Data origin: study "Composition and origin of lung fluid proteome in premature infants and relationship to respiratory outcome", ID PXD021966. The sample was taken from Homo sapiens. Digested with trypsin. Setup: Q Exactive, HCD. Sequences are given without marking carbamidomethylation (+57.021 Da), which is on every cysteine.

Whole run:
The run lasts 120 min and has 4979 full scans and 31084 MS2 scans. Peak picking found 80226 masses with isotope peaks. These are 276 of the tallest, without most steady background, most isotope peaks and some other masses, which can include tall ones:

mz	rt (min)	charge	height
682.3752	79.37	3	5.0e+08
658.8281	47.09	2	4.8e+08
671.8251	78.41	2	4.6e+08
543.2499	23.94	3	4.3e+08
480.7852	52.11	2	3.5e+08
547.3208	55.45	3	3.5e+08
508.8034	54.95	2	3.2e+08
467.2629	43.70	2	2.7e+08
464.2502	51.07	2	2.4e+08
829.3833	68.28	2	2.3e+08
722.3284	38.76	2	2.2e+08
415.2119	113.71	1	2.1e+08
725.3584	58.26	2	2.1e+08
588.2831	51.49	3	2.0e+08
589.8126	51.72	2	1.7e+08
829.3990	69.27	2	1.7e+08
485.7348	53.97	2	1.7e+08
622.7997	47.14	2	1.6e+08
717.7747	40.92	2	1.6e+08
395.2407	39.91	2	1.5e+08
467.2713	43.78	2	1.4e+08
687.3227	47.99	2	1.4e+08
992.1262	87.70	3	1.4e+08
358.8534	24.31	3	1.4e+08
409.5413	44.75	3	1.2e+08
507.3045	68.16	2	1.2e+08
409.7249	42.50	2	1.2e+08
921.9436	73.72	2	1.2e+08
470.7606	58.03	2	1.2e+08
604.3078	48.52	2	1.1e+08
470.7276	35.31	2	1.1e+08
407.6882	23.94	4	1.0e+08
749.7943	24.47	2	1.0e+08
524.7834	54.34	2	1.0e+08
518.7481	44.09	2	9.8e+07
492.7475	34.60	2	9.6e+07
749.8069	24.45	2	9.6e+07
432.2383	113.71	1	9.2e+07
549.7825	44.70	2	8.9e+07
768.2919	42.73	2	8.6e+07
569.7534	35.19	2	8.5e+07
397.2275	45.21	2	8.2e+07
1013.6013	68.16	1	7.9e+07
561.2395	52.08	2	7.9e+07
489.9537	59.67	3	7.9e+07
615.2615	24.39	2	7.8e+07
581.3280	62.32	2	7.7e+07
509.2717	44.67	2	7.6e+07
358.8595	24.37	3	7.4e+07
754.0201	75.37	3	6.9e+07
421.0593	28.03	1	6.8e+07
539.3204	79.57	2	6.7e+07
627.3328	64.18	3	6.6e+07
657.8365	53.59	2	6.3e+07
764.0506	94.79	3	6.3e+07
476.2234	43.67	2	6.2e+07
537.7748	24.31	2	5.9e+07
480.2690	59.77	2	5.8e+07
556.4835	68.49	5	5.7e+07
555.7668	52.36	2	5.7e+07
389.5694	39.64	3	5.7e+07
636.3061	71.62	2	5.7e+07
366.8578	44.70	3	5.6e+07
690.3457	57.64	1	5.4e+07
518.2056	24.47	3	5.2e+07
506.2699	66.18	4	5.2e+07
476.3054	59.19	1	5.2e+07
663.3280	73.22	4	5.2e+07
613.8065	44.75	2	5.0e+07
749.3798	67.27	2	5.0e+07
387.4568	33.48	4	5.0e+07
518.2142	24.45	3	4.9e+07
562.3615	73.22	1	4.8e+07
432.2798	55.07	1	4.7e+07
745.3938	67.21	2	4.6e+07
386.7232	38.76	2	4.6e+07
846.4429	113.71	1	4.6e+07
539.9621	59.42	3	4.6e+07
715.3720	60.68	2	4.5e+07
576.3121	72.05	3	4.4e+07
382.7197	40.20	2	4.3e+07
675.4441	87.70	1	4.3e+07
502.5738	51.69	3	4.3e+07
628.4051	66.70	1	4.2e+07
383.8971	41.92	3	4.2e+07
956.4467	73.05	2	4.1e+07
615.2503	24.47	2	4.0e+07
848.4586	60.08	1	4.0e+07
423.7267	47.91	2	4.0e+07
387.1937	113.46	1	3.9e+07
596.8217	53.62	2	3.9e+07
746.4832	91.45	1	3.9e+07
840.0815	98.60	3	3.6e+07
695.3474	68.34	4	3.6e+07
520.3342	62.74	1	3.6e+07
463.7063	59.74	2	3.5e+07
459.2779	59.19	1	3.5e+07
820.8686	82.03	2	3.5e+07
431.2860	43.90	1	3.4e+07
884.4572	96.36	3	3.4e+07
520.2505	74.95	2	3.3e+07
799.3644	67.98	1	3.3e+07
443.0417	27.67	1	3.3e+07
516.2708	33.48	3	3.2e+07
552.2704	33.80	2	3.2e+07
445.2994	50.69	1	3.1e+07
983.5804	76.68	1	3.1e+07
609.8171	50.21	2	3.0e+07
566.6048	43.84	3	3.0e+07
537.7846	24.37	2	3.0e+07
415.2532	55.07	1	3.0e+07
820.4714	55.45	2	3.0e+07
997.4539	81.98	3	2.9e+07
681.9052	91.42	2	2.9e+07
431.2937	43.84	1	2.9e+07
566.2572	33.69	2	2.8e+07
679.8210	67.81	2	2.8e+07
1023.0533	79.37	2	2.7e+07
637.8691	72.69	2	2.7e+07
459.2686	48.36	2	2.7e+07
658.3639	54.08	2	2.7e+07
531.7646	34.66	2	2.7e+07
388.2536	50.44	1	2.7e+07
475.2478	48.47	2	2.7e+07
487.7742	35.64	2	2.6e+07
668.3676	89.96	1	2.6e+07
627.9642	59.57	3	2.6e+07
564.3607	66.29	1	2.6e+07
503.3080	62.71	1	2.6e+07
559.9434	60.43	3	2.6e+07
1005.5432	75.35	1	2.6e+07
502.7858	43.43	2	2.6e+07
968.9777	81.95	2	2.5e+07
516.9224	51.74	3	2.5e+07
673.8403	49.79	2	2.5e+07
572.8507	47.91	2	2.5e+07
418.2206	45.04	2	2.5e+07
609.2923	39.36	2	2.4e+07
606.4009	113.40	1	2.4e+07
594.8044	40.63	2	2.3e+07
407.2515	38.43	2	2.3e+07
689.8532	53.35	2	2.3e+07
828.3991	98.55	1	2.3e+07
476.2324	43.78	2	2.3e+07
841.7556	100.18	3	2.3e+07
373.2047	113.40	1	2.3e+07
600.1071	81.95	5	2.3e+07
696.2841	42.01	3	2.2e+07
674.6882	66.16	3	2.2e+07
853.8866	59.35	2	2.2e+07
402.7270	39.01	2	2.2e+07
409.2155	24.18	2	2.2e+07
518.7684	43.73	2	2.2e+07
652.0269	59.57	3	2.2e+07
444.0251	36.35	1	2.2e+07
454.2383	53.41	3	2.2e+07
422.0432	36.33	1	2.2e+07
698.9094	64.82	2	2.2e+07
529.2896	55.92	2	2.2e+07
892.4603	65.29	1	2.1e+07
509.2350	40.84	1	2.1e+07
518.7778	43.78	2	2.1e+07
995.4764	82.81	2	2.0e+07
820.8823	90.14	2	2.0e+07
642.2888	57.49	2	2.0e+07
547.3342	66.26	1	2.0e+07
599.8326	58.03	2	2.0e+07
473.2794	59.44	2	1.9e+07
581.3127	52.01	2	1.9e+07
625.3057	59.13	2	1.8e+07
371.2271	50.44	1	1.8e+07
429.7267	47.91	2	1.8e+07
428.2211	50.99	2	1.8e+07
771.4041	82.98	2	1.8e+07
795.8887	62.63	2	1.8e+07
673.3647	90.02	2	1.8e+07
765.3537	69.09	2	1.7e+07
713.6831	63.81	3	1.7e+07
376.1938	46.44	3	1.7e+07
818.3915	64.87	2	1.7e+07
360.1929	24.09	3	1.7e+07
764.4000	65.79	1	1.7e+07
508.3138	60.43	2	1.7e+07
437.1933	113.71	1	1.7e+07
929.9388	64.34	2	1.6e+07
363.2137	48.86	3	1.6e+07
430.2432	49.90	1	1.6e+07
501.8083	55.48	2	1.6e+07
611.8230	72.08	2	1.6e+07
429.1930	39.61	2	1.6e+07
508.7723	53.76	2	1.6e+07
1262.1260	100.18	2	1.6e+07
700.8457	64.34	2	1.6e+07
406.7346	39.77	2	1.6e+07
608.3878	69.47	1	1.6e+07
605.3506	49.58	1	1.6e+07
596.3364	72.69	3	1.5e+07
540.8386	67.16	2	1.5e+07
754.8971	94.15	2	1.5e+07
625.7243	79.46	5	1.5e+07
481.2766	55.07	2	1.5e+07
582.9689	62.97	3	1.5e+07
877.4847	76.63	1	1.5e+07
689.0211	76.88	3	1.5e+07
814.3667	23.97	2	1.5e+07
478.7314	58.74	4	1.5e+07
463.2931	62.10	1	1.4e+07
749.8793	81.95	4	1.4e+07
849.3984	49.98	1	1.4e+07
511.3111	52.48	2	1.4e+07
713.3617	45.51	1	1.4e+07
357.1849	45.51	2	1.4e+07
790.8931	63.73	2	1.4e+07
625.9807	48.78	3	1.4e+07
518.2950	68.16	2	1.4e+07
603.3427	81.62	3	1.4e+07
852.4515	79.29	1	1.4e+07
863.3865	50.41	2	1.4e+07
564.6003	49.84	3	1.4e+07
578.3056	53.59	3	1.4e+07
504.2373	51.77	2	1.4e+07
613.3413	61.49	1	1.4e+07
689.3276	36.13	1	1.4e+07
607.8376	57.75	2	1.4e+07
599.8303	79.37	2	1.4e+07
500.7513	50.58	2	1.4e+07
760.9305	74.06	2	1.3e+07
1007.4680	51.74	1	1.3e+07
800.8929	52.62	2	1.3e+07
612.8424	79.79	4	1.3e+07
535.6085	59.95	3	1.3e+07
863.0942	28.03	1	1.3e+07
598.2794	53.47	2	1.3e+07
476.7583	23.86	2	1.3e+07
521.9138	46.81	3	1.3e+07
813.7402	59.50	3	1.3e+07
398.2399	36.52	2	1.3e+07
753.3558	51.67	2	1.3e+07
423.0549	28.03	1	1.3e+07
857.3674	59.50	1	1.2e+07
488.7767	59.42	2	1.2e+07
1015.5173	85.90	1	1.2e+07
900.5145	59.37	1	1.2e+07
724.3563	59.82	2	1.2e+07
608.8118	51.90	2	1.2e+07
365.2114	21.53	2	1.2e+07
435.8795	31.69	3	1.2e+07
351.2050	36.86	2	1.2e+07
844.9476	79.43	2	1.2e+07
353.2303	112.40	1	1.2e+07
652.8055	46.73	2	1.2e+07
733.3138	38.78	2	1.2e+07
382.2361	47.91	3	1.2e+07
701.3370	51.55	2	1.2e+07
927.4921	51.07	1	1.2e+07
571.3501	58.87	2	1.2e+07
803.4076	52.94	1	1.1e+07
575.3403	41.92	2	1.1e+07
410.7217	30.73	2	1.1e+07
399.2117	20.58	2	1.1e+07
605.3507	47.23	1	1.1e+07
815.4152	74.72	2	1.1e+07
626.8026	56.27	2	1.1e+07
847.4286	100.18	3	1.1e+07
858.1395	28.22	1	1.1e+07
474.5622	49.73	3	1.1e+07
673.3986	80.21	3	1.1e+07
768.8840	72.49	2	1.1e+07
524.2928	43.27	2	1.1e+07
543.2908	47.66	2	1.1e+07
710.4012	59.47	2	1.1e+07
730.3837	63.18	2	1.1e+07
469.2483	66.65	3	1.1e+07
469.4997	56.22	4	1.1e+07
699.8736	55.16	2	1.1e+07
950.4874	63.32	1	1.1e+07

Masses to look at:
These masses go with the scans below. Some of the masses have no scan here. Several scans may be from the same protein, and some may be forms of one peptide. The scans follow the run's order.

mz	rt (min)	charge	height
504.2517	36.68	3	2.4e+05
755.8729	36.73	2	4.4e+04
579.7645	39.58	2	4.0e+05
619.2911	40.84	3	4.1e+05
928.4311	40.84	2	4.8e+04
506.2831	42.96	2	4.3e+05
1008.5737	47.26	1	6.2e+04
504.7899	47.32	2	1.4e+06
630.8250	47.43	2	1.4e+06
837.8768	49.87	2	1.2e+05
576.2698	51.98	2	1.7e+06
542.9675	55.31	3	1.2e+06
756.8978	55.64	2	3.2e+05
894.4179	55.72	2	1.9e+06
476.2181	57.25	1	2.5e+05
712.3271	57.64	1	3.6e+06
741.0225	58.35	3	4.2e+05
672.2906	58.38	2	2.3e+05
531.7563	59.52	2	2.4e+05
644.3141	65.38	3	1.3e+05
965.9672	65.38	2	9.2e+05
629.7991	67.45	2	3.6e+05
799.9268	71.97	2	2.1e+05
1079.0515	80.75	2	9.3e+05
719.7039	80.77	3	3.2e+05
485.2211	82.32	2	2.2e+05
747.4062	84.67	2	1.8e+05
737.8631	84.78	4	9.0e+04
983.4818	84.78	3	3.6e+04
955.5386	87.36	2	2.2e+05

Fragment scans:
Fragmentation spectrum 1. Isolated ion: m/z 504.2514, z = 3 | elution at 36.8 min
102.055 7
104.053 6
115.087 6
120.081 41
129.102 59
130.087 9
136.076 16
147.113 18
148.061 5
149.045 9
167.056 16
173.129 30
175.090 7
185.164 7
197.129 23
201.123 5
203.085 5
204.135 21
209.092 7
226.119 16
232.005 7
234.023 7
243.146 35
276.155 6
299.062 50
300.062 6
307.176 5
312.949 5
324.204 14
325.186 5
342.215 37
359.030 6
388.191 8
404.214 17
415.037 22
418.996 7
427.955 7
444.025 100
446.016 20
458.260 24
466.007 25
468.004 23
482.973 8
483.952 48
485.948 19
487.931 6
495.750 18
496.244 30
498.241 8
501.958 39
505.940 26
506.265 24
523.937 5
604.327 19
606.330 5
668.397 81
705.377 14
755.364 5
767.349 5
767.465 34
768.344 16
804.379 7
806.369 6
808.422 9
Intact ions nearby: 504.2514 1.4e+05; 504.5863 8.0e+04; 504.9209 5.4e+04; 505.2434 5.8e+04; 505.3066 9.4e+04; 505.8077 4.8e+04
Interpreted peaks: 147.11 -> y1 | 204.14 -> y2 | 404.21 -> y4 | 604.33 -> y6 | 705.38 -> y7 | 806.37 -> b7 | 129.10 -> y1-H2O | 130.09 -> y1-NH3 | 102.06 -> immonium E | 120.08 -> immonium F
Top candidate: TKENEGFTVTAEGK
Estimated probability: 85%
Protein: Complement C3 (C3, P01024)

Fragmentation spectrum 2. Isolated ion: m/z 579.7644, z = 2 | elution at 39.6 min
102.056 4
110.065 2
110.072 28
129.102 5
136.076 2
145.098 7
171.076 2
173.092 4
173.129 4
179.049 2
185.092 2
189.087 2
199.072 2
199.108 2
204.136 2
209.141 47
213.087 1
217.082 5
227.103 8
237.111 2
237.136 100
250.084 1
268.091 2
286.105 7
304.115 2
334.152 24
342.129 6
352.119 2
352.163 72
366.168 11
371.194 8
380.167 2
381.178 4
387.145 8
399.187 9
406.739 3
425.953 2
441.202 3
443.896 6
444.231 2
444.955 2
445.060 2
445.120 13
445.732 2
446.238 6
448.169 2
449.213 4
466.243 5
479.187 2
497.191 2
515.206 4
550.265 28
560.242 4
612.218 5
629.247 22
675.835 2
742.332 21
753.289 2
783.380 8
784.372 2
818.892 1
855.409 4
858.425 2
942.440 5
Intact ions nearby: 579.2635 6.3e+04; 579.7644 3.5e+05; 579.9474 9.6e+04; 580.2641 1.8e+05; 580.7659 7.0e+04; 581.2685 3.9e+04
Interpreted peaks: 179.05 -> y1 | 250.08 -> y2 | 387.15 -> y3 | 515.21 -> y4 | 629.25 -> y5 | 742.33 -> y6 | 855.41 -> y7 | 942.44 -> y8 | 217.08 -> b2 | 304.12 -> b3 | 497.19 -> y4-H2O | 612.22 -> y5-NH3 | 199.07 -> b2-H2O | 286.11 -> b3-H2O | 399.19 -> b4-H2O | 102.06 -> a1 | 189.09 -> a2 | 380.17 -> int NQH | 110.07 -> immonium H
Top candidate: ESSLLNQHAC
Estimated probability: 99%
Protein: Alpha-fetoprotein (AFP, P02771)

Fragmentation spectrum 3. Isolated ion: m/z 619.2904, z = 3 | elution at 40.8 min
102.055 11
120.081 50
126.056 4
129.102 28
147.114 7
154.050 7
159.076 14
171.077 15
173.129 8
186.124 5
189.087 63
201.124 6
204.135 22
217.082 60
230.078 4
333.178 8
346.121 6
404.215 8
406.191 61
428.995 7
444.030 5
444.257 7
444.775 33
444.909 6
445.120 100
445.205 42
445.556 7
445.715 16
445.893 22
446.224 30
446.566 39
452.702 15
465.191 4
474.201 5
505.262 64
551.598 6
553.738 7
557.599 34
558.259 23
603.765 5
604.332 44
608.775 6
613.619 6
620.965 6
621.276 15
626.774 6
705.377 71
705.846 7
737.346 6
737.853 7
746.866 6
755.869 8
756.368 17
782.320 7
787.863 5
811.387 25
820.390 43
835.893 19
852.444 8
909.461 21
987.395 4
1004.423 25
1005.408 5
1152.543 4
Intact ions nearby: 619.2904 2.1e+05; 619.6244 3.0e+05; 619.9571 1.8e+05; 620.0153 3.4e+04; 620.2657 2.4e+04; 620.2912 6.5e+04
Compared with scan 1, this peptide measures about 345.12 Da heavier. Recurring here: that scan's y1, y2, y4, y6 and y7.
Interpreted peaks: 147.11 -> y1 | 204.14 -> y2 | 333.18 -> y3 | 404.22 -> y4 | 505.26 -> y5 | 604.33 -> y6 | 705.38 -> y7 | 852.44 -> y8 | 909.46 -> y9 | 1152.54 -> y11 | 755.87 -> y14++ | 820.39 -> y15++ | 217.08 -> b2 | 346.12 -> b3 | 474.20 -> b8++ | 1004.42 -> b9 | 626.77 -> b11++ | 129.10 -> y1-H2O | 186.12 -> y2-H2O | 446.22 -> y9-H2O++ | 746.87 -> y14-H2O++ | 811.39 -> y15-H2O++ | 465.19 -> b8-H2O++ | 987.40 -> b9-NH3 | 189.09 -> a2 | 613.62 -> p-NH3+++ | 173.13 -> int TV-CO | 201.12 -> int TV | 102.06 -> immonium E | 120.08 -> immonium F
Top candidate: SEETKENEGFTVTAEGK
Estimated probability: 99%
Protein: Complement C3 (C3, P01024)

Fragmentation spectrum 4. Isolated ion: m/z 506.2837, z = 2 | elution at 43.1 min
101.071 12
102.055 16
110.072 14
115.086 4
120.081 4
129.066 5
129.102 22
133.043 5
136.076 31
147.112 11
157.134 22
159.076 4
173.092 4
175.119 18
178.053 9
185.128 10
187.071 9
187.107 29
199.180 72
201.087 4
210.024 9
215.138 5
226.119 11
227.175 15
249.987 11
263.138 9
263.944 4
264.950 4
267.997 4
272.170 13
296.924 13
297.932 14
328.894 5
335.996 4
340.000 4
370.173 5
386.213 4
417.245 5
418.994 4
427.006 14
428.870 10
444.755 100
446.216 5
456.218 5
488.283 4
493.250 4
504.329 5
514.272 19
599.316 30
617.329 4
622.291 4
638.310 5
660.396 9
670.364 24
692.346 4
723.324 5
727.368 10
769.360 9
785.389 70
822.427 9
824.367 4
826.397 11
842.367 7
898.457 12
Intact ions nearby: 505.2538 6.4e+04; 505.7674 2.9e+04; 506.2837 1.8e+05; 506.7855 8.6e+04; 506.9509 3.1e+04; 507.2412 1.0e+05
Interpreted peaks: 175.12 -> y1 | 272.17 -> y2 | 386.21 -> y3 | 514.27 -> y4 | 670.36 -> y6 | 785.39 -> y7 | 227.18 -> b2 | 199.18 -> a2 | 101.07 -> immonium Q
Top candidate: LLDGVQNPR
Estimated probability: 99%
Protein: Complement C3 (C3, P01024)

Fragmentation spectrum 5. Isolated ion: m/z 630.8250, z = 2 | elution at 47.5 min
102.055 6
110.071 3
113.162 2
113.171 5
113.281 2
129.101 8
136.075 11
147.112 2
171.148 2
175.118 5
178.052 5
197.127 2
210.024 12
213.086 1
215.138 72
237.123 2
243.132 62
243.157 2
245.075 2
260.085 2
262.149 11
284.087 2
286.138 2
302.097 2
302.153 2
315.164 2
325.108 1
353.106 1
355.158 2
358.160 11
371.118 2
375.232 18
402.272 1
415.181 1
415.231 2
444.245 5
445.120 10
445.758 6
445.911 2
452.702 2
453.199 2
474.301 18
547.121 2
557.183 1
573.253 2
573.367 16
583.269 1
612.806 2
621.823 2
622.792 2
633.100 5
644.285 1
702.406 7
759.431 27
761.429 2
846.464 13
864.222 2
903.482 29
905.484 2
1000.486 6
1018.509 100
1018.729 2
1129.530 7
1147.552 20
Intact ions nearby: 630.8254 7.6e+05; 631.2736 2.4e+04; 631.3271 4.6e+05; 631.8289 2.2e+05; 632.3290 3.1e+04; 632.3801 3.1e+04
Interpreted peaks: 175.12 -> y1 | 262.15 -> y2 | 375.23 -> y3 | 474.30 -> y4 | 573.37 -> y5 | 702.41 -> y6 | 759.43 -> y7 | 846.46 -> y8 | 903.48 -> y9 | 1018.51 -> y10 | 1147.55 -> y11 | 243.13 -> b2 | 358.16 -> b3 | 415.18 -> b4 | 1129.53 -> y11-H2O | 215.14 -> a2 | 621.82 -> p-H2O++ | 245.08 -> int ED | 260.09 -> int DGS | 284.09 -> int EDG-H2O | 286.14 -> int GEV | 302.10 -> int EDG | 102.06 -> immonium E
Top candidate: IEDGSGEVVLSR
Estimated probability: 99%
Protein: Complement C3 (C3, P01024)

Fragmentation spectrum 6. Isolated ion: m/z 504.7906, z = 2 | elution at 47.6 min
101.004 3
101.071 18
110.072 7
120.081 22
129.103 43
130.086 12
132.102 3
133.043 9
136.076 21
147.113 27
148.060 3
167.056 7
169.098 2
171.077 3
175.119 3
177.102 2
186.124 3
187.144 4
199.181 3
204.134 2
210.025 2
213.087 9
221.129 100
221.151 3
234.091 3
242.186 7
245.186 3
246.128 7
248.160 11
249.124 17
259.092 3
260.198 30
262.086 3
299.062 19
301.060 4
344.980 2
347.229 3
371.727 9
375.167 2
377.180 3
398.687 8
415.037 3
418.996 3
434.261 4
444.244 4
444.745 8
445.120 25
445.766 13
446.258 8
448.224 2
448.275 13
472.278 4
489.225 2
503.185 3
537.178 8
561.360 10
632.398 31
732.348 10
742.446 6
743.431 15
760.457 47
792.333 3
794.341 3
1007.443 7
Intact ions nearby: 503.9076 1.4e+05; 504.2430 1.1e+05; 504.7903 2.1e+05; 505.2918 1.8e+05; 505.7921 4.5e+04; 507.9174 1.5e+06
Interpreted peaks: 147.11 -> y1 | 248.16 -> y2 | 347.23 -> y3 | 448.28 -> y4 | 561.36 -> y5 | 632.40 -> y6 | 760.46 -> y7 | 249.12 -> b2 | 377.18 -> b3 | 448.22 -> b4 | 129.10 -> y1-H2O | 130.09 -> y1-NH3 | 742.45 -> y7-H2O | 743.43 -> y7-NH3 | 371.73 -> y7-H2O++ | 221.13 -> a2 | 101.07 -> immonium Q | 120.08 -> immonium F
Top candidate: TFQAITVTK
Estimated probability: 99%
Protein: Alpha-fetoprotein (AFP, P02771)

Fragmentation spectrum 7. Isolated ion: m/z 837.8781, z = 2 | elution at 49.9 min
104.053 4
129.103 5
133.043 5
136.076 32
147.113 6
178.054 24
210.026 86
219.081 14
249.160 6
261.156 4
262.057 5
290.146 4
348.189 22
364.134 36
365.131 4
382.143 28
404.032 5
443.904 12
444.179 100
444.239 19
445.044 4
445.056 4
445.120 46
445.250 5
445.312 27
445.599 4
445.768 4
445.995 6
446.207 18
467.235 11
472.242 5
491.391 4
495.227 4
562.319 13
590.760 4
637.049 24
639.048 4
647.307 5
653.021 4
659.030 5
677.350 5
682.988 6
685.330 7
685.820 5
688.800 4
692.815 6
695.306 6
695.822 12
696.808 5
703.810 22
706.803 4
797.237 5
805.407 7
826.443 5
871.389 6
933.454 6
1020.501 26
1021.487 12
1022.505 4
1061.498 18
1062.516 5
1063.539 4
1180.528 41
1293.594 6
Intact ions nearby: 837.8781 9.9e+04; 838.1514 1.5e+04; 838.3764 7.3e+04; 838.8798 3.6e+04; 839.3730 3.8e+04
Interpreted peaks: 147.11 -> y1 | 261.16 -> y2 | 348.19 -> y3 | 562.32 -> y5 | 677.35 -> y6 | 805.41 -> y7 | 933.45 -> y8 | 467.24 -> y8++ | 1020.50 -> y9 | 1180.53 -> y10 | 590.76 -> y10++ | 1293.59 -> y11 | 647.31 -> y11++ | 219.08 -> b2 | 382.14 -> b3 | 495.23 -> b4 | 129.10 -> y1-H2O | 444.24 -> y4-NH3 | 364.13 -> b3-H2O | 104.05 -> immonium M | 133.04 -> immonium C(cam) | 136.08 -> immonium Y
Top candidate: MSYICSQQDTLSNK
Estimated probability: 99%
Protein: Alpha-fetoprotein (AFP, P02771)

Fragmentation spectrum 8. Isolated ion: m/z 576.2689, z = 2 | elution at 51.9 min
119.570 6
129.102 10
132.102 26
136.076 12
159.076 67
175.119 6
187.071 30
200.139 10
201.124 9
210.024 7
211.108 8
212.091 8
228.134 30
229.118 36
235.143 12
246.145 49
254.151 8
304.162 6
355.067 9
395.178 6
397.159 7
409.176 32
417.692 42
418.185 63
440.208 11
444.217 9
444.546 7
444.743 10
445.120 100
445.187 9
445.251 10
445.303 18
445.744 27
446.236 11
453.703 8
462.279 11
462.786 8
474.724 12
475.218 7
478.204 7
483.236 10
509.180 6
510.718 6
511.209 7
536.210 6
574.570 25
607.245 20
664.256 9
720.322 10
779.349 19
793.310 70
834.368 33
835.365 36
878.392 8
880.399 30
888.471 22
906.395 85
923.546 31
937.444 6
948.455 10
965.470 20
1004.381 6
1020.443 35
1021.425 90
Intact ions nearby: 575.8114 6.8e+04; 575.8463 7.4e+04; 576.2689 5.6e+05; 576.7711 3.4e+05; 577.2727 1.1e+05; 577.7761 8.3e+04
Interpreted peaks: 132.10 -> y1 | 246.15 -> y2 | 965.47 -> y8 | 483.24 -> y8++ | 187.07 -> b2 | 536.21 -> b5 | 793.31 -> b7 | 397.16 -> b7++ | 906.40 -> b8 | 453.70 -> b8++ | 1020.44 -> b9 | 510.72 -> b9++ | 228.13 -> y2-H2O | 229.12 -> y2-NH3 | 474.72 -> y8-NH3++ | 445.19 -> b8-NH3++ | 159.08 -> a2 | 478.20 -> int PDHQ | 607.25 -> int PDHQE
Top candidate: DAPDHQELNL
Estimated probability: 99%
Protein: Complement C3 (C3, P01024)

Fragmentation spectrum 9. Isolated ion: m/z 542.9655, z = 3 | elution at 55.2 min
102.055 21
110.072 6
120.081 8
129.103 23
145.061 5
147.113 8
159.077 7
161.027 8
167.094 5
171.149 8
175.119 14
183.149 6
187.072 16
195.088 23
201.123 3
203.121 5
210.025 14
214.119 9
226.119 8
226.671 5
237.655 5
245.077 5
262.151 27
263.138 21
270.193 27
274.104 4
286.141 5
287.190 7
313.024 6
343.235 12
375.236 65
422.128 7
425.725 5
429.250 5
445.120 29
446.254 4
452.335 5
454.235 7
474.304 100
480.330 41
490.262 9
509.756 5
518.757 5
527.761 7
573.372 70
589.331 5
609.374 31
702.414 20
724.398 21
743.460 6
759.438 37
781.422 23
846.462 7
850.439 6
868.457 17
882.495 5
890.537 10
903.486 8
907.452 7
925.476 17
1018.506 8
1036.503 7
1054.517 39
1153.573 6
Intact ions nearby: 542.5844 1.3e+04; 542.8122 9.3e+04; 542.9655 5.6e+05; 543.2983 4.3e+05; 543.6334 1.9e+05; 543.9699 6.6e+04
Relative to scan 5, the neutral mass is about 366.24 Da heavier. Recurring here: scan 5's y3, y4, y5, y6, y7, y8, y9 and y10. Shifted by that mass: that scan's b2 to 609.37 (b5 here), b3 to 724.40 (b6 here), b4 to 781.42 (b7 here).
Interpreted peaks: 175.12 -> y1 | 262.15 -> y2 | 375.24 -> y3 | 474.30 -> y4 | 237.66 -> y4++ | 573.37 -> y5 | 287.19 -> y5++ | 702.41 -> y6 | 759.44 -> y7 | 846.46 -> y8 | 903.49 -> y9 | 1018.51 -> y10 | 509.76 -> y10++ | 270.19 -> b2 | 480.33 -> b4 | 609.37 -> b5 | 724.40 -> b6 | 781.42 -> b7 | 868.46 -> b8 | 925.48 -> b9 | 1054.52 -> b10 | 527.76 -> b10++ | 1153.57 -> b11 | 850.44 -> b8-H2O | 425.73 -> b8-H2O++ | 454.24 -> b9-H2O++ | 1036.50 -> b10-H2O | 518.76 -> b10-H2O++ | 452.34 -> a4 | 145.06 -> int GS | 159.08 -> int GE-CO | 187.07 -> int GE | 201.12 -> int LS | 245.08 -> int ED | 274.10 -> int SGE | 286.14 -> int GEV | 102.06 -> immonium E
Top candidate: RIPIEDGSGEVVLSR
Estimated probability: 99%
Protein: Complement C3 (C3, P01024)

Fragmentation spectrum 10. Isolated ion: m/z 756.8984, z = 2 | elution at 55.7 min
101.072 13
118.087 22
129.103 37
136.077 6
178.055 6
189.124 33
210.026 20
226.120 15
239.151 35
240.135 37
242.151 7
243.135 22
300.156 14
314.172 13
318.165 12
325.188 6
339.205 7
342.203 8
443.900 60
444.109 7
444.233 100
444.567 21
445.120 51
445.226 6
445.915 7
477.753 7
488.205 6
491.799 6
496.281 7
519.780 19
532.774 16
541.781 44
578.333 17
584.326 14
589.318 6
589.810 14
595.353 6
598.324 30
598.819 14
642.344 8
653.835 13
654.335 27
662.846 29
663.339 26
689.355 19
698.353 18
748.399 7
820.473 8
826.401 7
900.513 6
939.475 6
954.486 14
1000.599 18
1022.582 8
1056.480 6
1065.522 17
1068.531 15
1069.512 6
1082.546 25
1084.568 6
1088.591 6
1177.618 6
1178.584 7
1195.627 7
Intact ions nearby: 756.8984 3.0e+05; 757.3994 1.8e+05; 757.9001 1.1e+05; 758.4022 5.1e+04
Interpreted peaks: 118.09 -> y1 | 189.12 -> y2 | 318.17 -> y3 | 595.35 -> b5 | 954.49 -> b8 | 477.75 -> b8++ | 1082.55 -> b9 | 541.78 -> b9++ | 1195.63 -> b10 | 598.32 -> b10++ | 662.85 -> b11++ | 698.35 -> b12++ | 300.16 -> y3-H2O | 239.15 -> b2-H2O | 240.14 -> b2-NH3 | 578.33 -> b5-NH3 | 1065.52 -> b9-NH3 | 532.77 -> b9-H2O++ | 1177.62 -> b10-H2O | 1178.58 -> b10-NH3 | 589.32 -> b10-H2O++ | 589.81 -> b10-NH3++ | 653.84 -> b11-H2O++ | 654.34 -> b11-NH3++ | 689.36 -> b12-H2O++ | 101.07 -> a1 | 748.40 -> p-NH3++ | 226.12 -> int PQ | 242.15 -> int QI | 243.14 -> int LE | 314.17 -> int LEA | 339.21 -> int PQI
Top candidate: QKPQITEEQLEAV
Estimated probability: 99%
Protein: Alpha-fetoprotein (AFP, P02771)

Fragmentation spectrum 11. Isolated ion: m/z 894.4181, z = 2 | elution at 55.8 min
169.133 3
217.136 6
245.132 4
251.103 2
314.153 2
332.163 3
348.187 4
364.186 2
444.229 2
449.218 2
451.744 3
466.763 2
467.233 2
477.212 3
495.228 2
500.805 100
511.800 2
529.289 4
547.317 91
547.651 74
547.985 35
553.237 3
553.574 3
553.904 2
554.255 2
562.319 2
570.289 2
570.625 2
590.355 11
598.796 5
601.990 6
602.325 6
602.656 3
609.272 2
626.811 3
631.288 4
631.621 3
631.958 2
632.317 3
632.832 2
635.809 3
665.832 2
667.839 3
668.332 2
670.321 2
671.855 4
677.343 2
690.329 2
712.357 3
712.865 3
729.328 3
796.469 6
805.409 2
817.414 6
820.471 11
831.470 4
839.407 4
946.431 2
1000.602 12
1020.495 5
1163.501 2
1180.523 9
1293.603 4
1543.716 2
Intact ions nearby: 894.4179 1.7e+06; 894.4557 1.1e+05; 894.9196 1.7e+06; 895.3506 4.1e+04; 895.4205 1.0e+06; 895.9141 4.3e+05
Against scan 7, the neutral mass is about 113.08 Da heavier. The peaks in common include scan 7's y3, y5, y6, y7, y8++, y9, y10 and y11. Shifted by that mass: scan 7's b2 to 332.16 (b3 here), b3 to 495.23 (b4 here).
Interpreted peaks: 348.19 -> y3 | 562.32 -> y5 | 677.34 -> y6 | 805.41 -> y7 | 467.23 -> y8++ | 1020.50 -> y9 | 1180.52 -> y10 | 1293.60 -> y11 | 1543.72 -> y13 | 245.13 -> b2 | 332.16 -> b3 | 495.23 -> b4 | 1163.50 -> y10-NH3 | 314.15 -> b3-H2O | 477.21 -> b4-H2O | 217.14 -> a2
Top candidate: IMSYICSQQDTLSNK
Estimated probability: 90%
Protein: Alpha-fetoprotein (AFP, P02771)

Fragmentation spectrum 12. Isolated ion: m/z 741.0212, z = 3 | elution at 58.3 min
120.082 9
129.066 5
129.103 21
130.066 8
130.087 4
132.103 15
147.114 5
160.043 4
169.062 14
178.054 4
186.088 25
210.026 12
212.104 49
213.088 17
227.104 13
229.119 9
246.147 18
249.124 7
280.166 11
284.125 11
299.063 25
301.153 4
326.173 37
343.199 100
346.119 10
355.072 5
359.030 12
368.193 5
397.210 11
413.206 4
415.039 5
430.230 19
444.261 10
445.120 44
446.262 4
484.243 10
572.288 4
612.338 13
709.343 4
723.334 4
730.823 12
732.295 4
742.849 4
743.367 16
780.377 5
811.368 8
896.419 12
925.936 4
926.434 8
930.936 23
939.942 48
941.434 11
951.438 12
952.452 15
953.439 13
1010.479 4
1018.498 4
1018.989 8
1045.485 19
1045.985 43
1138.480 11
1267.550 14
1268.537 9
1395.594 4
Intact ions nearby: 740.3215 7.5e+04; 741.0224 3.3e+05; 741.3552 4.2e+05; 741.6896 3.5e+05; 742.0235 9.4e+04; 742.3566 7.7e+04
Interpreted peaks: 132.10 -> y1 | 246.15 -> y2 | 343.20 -> y3 | 430.23 -> y4 | 1018.50 -> y18++ | 186.09 -> b2 | 346.12 -> b3 | 572.29 -> b5 | 709.34 -> b6 | 780.38 -> b7 | 1138.48 -> b10 | 1267.55 -> b11 | 811.37 -> b14++ | 896.42 -> b16++ | 939.94 -> b17++ | 1045.49 -> b19++ | 229.12 -> y2-NH3 | 326.17 -> y3-NH3 | 413.21 -> y4-NH3 | 169.06 -> b2-NH3 | 930.94 -> b17-H2O++ | 212.10 -> int PN | 227.10 -> int PE | 284.13 -> int PEG | 397.21 -> int PEGL | 484.24 -> int EKPE | 1045.99 -> b19++ isotope
Top candidate: GQCIIHAENDEKPEGLSPNL
Estimated probability: 99%
Protein: Alpha-fetoprotein (AFP, P02771)

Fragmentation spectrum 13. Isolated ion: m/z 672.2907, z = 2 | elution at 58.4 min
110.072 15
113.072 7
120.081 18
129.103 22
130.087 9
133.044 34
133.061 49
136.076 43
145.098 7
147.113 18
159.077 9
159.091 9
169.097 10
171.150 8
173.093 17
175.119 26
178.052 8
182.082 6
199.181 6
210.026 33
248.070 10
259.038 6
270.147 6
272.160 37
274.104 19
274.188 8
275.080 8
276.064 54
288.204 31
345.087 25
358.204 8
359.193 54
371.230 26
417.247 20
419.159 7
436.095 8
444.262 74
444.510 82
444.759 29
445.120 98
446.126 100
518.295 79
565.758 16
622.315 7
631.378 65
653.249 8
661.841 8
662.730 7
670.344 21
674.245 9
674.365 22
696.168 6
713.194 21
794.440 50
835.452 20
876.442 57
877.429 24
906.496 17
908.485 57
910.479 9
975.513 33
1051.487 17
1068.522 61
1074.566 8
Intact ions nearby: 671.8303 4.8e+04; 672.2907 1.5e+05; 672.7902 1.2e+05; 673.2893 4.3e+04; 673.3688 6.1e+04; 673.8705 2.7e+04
Interpreted peaks: 175.12 -> y1 | 288.20 -> y2 | 417.25 -> y3 | 518.30 -> y4 | 631.38 -> y5 | 794.44 -> y6 | 908.49 -> y7 | 1068.52 -> y8 | 276.06 -> b2 | 436.10 -> b3 | 713.19 -> b5 | 1051.49 -> y8-NH3 | 696.17 -> b5-NH3 | 248.07 -> a2 | 133.04 -> immonium C(cam) | 136.08 -> immonium Y
Top candidate: DCCNYITELR
Estimated probability: 99%
Protein: Complement C3 (C3, P01024)

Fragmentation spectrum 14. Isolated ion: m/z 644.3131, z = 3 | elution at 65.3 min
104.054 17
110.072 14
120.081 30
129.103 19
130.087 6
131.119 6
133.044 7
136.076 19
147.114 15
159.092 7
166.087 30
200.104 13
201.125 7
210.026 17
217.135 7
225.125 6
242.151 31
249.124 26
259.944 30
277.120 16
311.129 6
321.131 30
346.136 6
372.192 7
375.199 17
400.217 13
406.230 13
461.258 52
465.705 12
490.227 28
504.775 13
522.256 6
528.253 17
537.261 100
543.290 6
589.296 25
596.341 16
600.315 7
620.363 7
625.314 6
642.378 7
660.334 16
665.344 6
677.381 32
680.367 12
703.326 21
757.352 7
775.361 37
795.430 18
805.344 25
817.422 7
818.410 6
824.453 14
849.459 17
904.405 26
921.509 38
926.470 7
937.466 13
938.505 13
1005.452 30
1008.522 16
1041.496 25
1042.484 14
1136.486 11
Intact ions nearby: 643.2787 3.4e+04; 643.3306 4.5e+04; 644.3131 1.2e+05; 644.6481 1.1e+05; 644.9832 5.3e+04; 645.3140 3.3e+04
Interpreted peaks: 375.20 -> y3 | 490.23 -> y4 | 589.30 -> y5 | 660.33 -> y6 | 775.36 -> y7 | 904.41 -> y8 | 1005.45 -> y9 | 1136.49 -> y10 | 242.15 -> b2 | 400.22 -> b4 | 596.34 -> b6 | 795.43 -> b8 | 926.47 -> b9 | 757.35 -> y7-H2O | 225.13 -> b2-NH3 | 104.05 -> immonium M
Top candidate: LQGTPVAQMTEDAVDAER
Estimated probability: 99%
Protein: Complement C3 (C3, P01024)

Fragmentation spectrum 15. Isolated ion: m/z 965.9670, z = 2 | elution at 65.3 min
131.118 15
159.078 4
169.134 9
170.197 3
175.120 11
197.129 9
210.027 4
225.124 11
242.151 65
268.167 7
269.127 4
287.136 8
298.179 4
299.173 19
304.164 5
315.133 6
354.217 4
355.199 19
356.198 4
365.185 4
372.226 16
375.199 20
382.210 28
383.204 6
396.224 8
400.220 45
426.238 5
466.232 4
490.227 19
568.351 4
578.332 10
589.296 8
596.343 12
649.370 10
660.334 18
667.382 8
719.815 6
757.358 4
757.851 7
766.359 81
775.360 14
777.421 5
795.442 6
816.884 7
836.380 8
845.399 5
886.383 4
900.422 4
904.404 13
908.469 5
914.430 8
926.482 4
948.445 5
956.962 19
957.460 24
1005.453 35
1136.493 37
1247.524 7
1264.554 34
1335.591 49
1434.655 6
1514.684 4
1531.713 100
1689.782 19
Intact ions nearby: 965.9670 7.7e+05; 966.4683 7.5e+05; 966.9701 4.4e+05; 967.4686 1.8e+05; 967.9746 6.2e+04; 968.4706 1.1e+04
Same neutral mass as scan 14, at another charge and at about the same time. Recurring here: that scan's y3, y4, y5, y6, y7, y8, y9 and y10.
Interpreted peaks: 175.12 -> y1 | 304.16 -> y2 | 375.20 -> y3 | 490.23 -> y4 | 589.30 -> y5 | 660.33 -> y6 | 775.36 -> y7 | 904.40 -> y8 | 1005.45 -> y9 | 1136.49 -> y10 | 1264.55 -> y11 | 1335.59 -> y12 | 1434.66 -> y13 | 1531.71 -> y14 | 766.36 -> y14++ | 816.88 -> y15++ | 1689.78 -> y16 | 845.40 -> y16++ | 242.15 -> b2 | 299.17 -> b3 | 400.22 -> b4 | 596.34 -> b6 | 667.38 -> b7 | 795.44 -> b8 | 926.48 -> b9 | 287.14 -> y2-NH3 | 757.36 -> y7-H2O | 1247.52 -> y11-NH3 | 1514.68 -> y14-NH3 | 757.85 -> y14-NH3++ | 900.42 -> y17-H2O++ | 225.12 -> b2-NH3 | 382.21 -> b4-H2O | 578.33 -> b6-H2O | 649.37 -> b7-H2O | 777.42 -> b8-H2O | 908.47 -> b9-H2O | 372.23 -> a4 | 568.35 -> a6 | 956.96 -> p-H2O++ | 957.46 -> p-NH3++ | 159.08 -> int GT | 169.13 -> int PV-CO | 197.13 -> int PV | 268.17 -> int PVA | 298.18 -> int TPV | 355.20 -> int GTPV | 396.22 -> int PVAQ
Top candidate: LQGTPVAQMTEDAVDAER
Estimated probability: 99%
Protein: Complement C3 (C3, P01024)

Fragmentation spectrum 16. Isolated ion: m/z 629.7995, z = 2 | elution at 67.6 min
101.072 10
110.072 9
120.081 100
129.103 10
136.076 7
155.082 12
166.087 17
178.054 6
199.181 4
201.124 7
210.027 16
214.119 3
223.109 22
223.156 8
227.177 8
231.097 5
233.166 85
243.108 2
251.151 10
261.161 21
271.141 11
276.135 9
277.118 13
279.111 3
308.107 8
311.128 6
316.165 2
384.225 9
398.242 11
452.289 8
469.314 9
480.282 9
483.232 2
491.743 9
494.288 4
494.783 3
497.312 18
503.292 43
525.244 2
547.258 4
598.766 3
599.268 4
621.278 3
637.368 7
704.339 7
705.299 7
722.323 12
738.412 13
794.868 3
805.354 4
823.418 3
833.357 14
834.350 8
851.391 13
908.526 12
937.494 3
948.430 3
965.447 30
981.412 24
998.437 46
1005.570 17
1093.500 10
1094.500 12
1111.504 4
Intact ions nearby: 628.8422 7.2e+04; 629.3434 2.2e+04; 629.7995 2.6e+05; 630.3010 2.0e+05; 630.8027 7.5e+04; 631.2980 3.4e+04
Interpreted peaks: 166.09 -> y1 | 998.44 -> y8 | 1111.50 -> y9 | 261.16 -> b2 | 704.34 -> b6 | 851.39 -> b7 | 965.45 -> b8 | 483.23 -> b8++ | 1093.50 -> b9 | 547.26 -> b9++ | 276.14 -> y2-H2O | 277.12 -> y2-NH3 | 981.41 -> y8-NH3 | 1094.50 -> y9-NH3 | 948.43 -> b8-NH3 | 233.17 -> a2 | 621.28 -> p-NH3++ | 243.11 -> int NQ | 101.07 -> immonium Q | 120.08 -> immonium F
Top candidate: FLGDRDFNQF
Estimated probability: 99%
Protein: Alpha-fetoprotein (AFP, P02771)

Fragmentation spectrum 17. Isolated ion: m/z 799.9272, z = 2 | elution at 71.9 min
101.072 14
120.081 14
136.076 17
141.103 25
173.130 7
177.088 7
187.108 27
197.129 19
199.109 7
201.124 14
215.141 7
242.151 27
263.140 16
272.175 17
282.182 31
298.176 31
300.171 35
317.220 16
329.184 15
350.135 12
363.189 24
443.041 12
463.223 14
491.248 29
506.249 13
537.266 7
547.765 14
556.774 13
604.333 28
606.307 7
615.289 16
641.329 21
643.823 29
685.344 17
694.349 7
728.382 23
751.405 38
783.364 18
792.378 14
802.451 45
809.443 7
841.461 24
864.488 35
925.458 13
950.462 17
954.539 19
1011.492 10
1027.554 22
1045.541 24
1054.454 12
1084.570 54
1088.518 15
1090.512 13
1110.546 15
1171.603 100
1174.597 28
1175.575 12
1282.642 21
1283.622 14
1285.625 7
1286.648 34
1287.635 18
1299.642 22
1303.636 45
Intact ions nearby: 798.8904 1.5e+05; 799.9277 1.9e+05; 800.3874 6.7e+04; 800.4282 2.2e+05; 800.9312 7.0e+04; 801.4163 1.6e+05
Interpreted peaks: 363.19 -> y3 | 491.25 -> y4 | 604.33 -> y5 | 751.41 -> y6 | 864.49 -> y7 | 1027.55 -> y8 | 1084.57 -> y9 | 1171.60 -> y10 | 187.11 -> b2 | 1282.64 -> y11-NH3 | 641.33 -> y11-H2O++ | 282.18 -> b3-H2O | 329.18 -> int SLQ | 101.07 -> immonium Q | 120.08 -> immonium F | 136.08 -> immonium Y
Top candidate: VSLQSGYLFIQTDK
Estimated probability: 99%
Protein: Complement C3 (C3, P01024)

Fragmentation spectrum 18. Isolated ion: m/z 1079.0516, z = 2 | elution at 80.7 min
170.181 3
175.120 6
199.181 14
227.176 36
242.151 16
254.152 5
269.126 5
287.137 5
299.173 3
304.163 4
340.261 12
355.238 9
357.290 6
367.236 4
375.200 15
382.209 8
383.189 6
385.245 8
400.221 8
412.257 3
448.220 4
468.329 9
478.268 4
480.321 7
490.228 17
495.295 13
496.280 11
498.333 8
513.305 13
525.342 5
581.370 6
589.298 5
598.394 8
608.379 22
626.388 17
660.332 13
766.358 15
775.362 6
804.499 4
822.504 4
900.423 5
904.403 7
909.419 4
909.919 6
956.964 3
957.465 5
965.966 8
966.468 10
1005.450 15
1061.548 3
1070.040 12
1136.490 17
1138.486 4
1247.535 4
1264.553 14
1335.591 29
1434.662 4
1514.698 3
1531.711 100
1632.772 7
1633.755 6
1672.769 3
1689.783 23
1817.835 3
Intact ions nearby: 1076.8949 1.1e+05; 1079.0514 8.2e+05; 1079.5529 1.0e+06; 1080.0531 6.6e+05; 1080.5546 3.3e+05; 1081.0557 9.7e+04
Compared with scan 15, the neutral mass is about 226.17 Da heavier. The peaks in common include that scan's y9, y10, y11, y12, y13, y14, y14++ and y16. Shifted by that mass: that scan's b3 to 525.34 (b5 here), b4 to 626.39 (b6 here), b6 to 822.50 (b8 here).
Interpreted peaks: 175.12 -> y1 | 304.16 -> y2 | 375.20 -> y3 | 490.23 -> y4 | 589.30 -> y5 | 660.33 -> y6 | 775.36 -> y7 | 904.40 -> y8 | 1005.45 -> y9 | 1136.49 -> y10 | 1264.55 -> y11 | 1335.59 -> y12 | 1434.66 -> y13 | 1531.71 -> y14 | 766.36 -> y14++ | 1632.77 -> y15 | 1689.78 -> y16 | 1817.84 -> y17 | 909.42 -> y17++ | 965.97 -> y18++ | 227.18 -> b2 | 340.26 -> b3 | 525.34 -> b5 | 626.39 -> b6 | 822.50 -> b8 | 287.14 -> y2-NH3 | 1247.54 -> y11-NH3 | 1514.70 -> y14-NH3 | 1672.77 -> y16-NH3 | 900.42 -> y17-H2O++ | 956.96 -> y18-H2O++ | 608.38 -> b6-H2O | 804.50 -> b8-H2O | 199.18 -> a2 | 598.39 -> a6 | 1070.04 -> p-H2O++ | 242.15 -> int LQ | 299.17 -> int LQG | 355.24 -> int LLQ | 400.22 -> int LQGT | 412.26 -> int LLQG | 909.92 -> y17++ isotope | 957.47 -> y18-H2O++ isotope | 966.47 -> y18++ isotope
Top candidate: ILLQGTPVAQMTEDAVDAER
Estimated probability: 99%
Protein: Complement C3 (C3, P01024)

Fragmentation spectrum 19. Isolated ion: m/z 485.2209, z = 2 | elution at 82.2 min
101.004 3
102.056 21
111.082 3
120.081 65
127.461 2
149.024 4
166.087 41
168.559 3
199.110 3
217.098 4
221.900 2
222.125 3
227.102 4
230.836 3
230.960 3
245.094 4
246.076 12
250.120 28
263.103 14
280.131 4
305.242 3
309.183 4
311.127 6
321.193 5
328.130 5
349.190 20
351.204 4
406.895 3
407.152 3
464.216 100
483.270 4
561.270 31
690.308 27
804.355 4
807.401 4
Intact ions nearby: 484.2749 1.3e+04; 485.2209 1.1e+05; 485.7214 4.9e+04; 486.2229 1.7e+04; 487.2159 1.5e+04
Interpreted peaks: 166.09 -> y1 | 280.13 -> y2 | 561.27 -> b5 | 690.31 -> b6 | 804.36 -> b7 | 263.10 -> y2-NH3 | 102.06 -> immonium E | 120.08 -> immonium F
Top candidate: ICTVSENF
Estimated probability: 25%
Protein: Neuronal membrane glycoprotein M6-a (GPM6A, P51674), if the peptide is right

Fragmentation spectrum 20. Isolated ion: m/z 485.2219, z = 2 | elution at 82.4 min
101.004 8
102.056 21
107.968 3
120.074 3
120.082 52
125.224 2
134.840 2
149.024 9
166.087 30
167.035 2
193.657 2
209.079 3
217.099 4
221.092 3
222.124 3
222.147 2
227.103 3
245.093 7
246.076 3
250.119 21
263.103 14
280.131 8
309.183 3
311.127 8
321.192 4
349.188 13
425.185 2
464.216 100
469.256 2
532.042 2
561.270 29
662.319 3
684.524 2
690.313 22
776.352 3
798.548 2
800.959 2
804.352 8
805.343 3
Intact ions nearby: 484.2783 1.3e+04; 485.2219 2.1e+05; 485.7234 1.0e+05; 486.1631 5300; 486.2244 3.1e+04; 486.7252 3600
Interpreted peaks: none made
Top candidate: no confident match

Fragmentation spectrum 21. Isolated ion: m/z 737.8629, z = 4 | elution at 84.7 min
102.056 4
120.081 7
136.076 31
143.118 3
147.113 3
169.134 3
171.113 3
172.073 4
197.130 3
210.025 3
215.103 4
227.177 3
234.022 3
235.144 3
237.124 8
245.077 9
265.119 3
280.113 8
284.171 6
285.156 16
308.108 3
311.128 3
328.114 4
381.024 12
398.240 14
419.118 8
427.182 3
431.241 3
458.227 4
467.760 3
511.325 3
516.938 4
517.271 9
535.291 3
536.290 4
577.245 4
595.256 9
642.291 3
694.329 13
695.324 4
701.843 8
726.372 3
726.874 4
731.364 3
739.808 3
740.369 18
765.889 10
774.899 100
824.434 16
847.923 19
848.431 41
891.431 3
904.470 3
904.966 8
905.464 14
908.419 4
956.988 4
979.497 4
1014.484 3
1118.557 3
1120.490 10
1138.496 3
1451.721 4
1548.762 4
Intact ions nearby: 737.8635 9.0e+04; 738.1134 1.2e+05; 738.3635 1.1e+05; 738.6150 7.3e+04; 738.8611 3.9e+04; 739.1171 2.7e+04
Interpreted peaks: 147.11 -> y1 | 284.17 -> y2 | 431.24 -> y3 | 467.76 -> y7++ | 1451.72 -> y12 | 726.37 -> y12++ | 1548.76 -> y13 | 774.90 -> y13++ | 516.94 -> y13+++ | 824.43 -> y14++ | 308.11 -> b2 | 595.26 -> b5 | 694.33 -> b6 | 908.42 -> b8 | 1138.50 -> b10 | 1118.56 -> y9-H2O | 765.89 -> y13-H2O++ | 577.25 -> b5-H2O | 1120.49 -> b10-H2O | 280.11 -> a2 | 169.13 -> int VP-CO | 197.13 -> int VP | 215.10 -> int VD | 237.12 -> int TY-CO | 245.08 -> int DE | 265.12 -> int TY | 102.06 -> immonium E | 120.08 -> immonium F | 136.08 -> immonium Y | 726.87 -> y12++ isotope
Top candidate: CFSSLVVDETYVPPAFSDDKFIFHK
Estimated probability: 99%
Protein: Alpha-fetoprotein (AFP, P02771)

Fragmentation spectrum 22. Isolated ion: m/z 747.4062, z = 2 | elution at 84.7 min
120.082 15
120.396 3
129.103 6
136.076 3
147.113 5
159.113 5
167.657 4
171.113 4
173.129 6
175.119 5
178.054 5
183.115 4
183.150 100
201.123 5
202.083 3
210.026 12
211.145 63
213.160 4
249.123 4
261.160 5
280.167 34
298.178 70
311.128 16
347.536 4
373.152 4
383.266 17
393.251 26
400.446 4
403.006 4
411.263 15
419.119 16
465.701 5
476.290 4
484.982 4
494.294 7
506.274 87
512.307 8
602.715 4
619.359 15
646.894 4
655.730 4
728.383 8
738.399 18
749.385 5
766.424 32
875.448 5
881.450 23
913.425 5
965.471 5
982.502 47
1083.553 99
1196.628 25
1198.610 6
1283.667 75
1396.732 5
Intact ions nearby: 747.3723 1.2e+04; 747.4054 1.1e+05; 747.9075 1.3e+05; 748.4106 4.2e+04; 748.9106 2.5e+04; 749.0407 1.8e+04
Interpreted peaks: 175.12 -> y1 | 506.27 -> y4 | 619.36 -> y5 | 766.42 -> y6 | 881.45 -> y7 | 982.50 -> y8 | 1083.55 -> y9 | 1196.63 -> y10 | 1283.67 -> y11 | 1396.73 -> y12 | 211.15 -> b2 | 298.18 -> b3 | 411.26 -> b4 | 512.31 -> b5 | 728.38 -> b7 | 875.45 -> b8 | 965.47 -> y8-NH3 | 280.17 -> b3-H2O | 393.25 -> b4-H2O | 494.29 -> b5-H2O | 183.15 -> a2 | 383.27 -> a4 | 738.40 -> p-H2O++ | 173.13 -> int LS-CO | 183.12 -> int LS-H2O | 201.12 -> int LS | 261.16 -> int FI | 120.08 -> immonium F
Top candidate: PLSITTDFIPSFR
Estimated probability: 99%
Protein: Complement C3 (C3, P01024)

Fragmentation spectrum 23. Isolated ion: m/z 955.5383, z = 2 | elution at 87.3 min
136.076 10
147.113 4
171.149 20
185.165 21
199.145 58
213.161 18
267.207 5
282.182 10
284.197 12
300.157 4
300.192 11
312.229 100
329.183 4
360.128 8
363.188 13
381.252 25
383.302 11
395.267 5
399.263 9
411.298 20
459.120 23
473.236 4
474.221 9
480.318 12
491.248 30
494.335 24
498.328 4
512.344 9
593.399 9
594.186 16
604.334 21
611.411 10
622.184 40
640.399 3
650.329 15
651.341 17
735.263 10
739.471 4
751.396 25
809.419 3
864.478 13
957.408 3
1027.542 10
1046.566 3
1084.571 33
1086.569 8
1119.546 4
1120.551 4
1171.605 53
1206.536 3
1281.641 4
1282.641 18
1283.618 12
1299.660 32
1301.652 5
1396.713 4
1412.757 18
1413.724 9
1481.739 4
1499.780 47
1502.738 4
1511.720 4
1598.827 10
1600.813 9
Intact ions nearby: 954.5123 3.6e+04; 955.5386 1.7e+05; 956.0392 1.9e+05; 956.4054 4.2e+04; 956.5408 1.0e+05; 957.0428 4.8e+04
Against scan 17, this peptide measures about 311.22 Da heavier. Shared peaks include that scan's y3, y4, y5, y6, y7, y8, y9 and y10. Moved by the same mass: that scan's b2 to 498.33 (b5 here).
Interpreted peaks: 147.11 -> y1 | 363.19 -> y3 | 491.25 -> y4 | 604.33 -> y5 | 751.40 -> y6 | 864.48 -> y7 | 1027.54 -> y8 | 1084.57 -> y9 | 1171.61 -> y10 | 1299.66 -> y11 | 650.33 -> y11++ | 1412.76 -> y12 | 1499.78 -> y13 | 1598.83 -> y14 | 199.15 -> b2 | 312.23 -> b3 | 411.30 -> b4 | 498.33 -> b5 | 611.41 -> b6 | 739.47 -> b7 | 473.24 -> y4-H2O | 474.22 -> y4-NH3 | 1281.64 -> y11-H2O | 1282.64 -> y11-NH3 | 480.32 -> b5-H2O | 593.40 -> b6-H2O | 171.15 -> a2 | 383.30 -> a4 | 185.17 -> int VL-CO | 213.16 -> int VL | 282.18 -> int LVS-H2O | 300.19 -> int LVS | 329.18 -> int SLQ | 399.26 -> int VLVS | 136.08 -> immonium Y
Top candidate: VVLVSLQSGYLFIQTDK
Estimated probability: 99%
Protein: Complement C3 (C3, P01024)

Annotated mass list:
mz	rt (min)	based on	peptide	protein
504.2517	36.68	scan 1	TKENEGFTVTAEGK	C3
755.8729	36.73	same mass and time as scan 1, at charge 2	TKENEGFTVTAEGK	C3
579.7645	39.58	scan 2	ESSLLNQHAC	AFP
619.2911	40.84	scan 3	SEETKENEGFTVTAEGK	C3
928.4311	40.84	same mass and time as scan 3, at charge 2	SEETKENEGFTVTAEGK	C3
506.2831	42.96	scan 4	LLDGVQNPR	C3
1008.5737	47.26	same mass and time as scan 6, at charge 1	TFQAITVTK	AFP
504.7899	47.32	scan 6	TFQAITVTK	AFP
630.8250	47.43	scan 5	IEDGSGEVVLSR	C3
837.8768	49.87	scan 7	MSYICSQQDTLSNK	AFP
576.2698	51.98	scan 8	DAPDHQELNL	C3
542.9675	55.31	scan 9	RIPIEDGSGEVVLSR	C3
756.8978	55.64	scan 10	QKPQITEEQLEAV	AFP
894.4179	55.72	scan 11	IMSYICSQQDTLSNK	AFP
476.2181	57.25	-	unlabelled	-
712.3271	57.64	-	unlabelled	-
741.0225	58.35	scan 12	GQCIIHAENDEKPEGLSPNL	AFP
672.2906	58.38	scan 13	DCCNYITELR	C3
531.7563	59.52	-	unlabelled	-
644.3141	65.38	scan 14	LQGTPVAQMTEDAVDAER	C3
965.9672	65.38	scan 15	LQGTPVAQMTEDAVDAER	C3
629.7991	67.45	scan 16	FLGDRDFNQF	AFP
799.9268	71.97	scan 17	VSLQSGYLFIQTDK	C3
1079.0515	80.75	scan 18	ILLQGTPVAQMTEDAVDAER	C3
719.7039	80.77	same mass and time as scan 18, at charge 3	ILLQGTPVAQMTEDAVDAER	C3
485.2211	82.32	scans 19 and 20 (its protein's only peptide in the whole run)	ICTVSENF (only a guess)	GPM6A, if the peptide is right (rests on one peptide)
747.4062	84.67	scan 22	PLSITTDFIPSFR	C3
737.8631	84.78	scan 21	CFSSLVVDETYVPPAFSDDKFIFHK	AFP
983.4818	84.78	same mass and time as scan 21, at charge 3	CFSSLVVDETYVPPAFSDDKFIFHK	AFP
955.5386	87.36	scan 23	VVLVSLQSGYLFIQTDK	C3

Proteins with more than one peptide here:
- Scans 1, 3, 4, 5, 8, 9, 13, 14, 15, 17, 18, 22 and 23: 12 peptides of Complement C3 (C3, P01024). These scans cover residues 120-136, 290-304, 307-315, 518-530, 726-735, 980-999, 1285-1294 and 1321-1337 of its 1663 residues.
- Scans 2, 6, 7, 10, 11, 12, 16 and 21: 8 peptides of Alpha-fetoprotein (AFP, P02771). These scans cover residues 215-224, 234-242, 284-298, 311-330, 333-342, 511-535 and 559-571 of its 609 residues.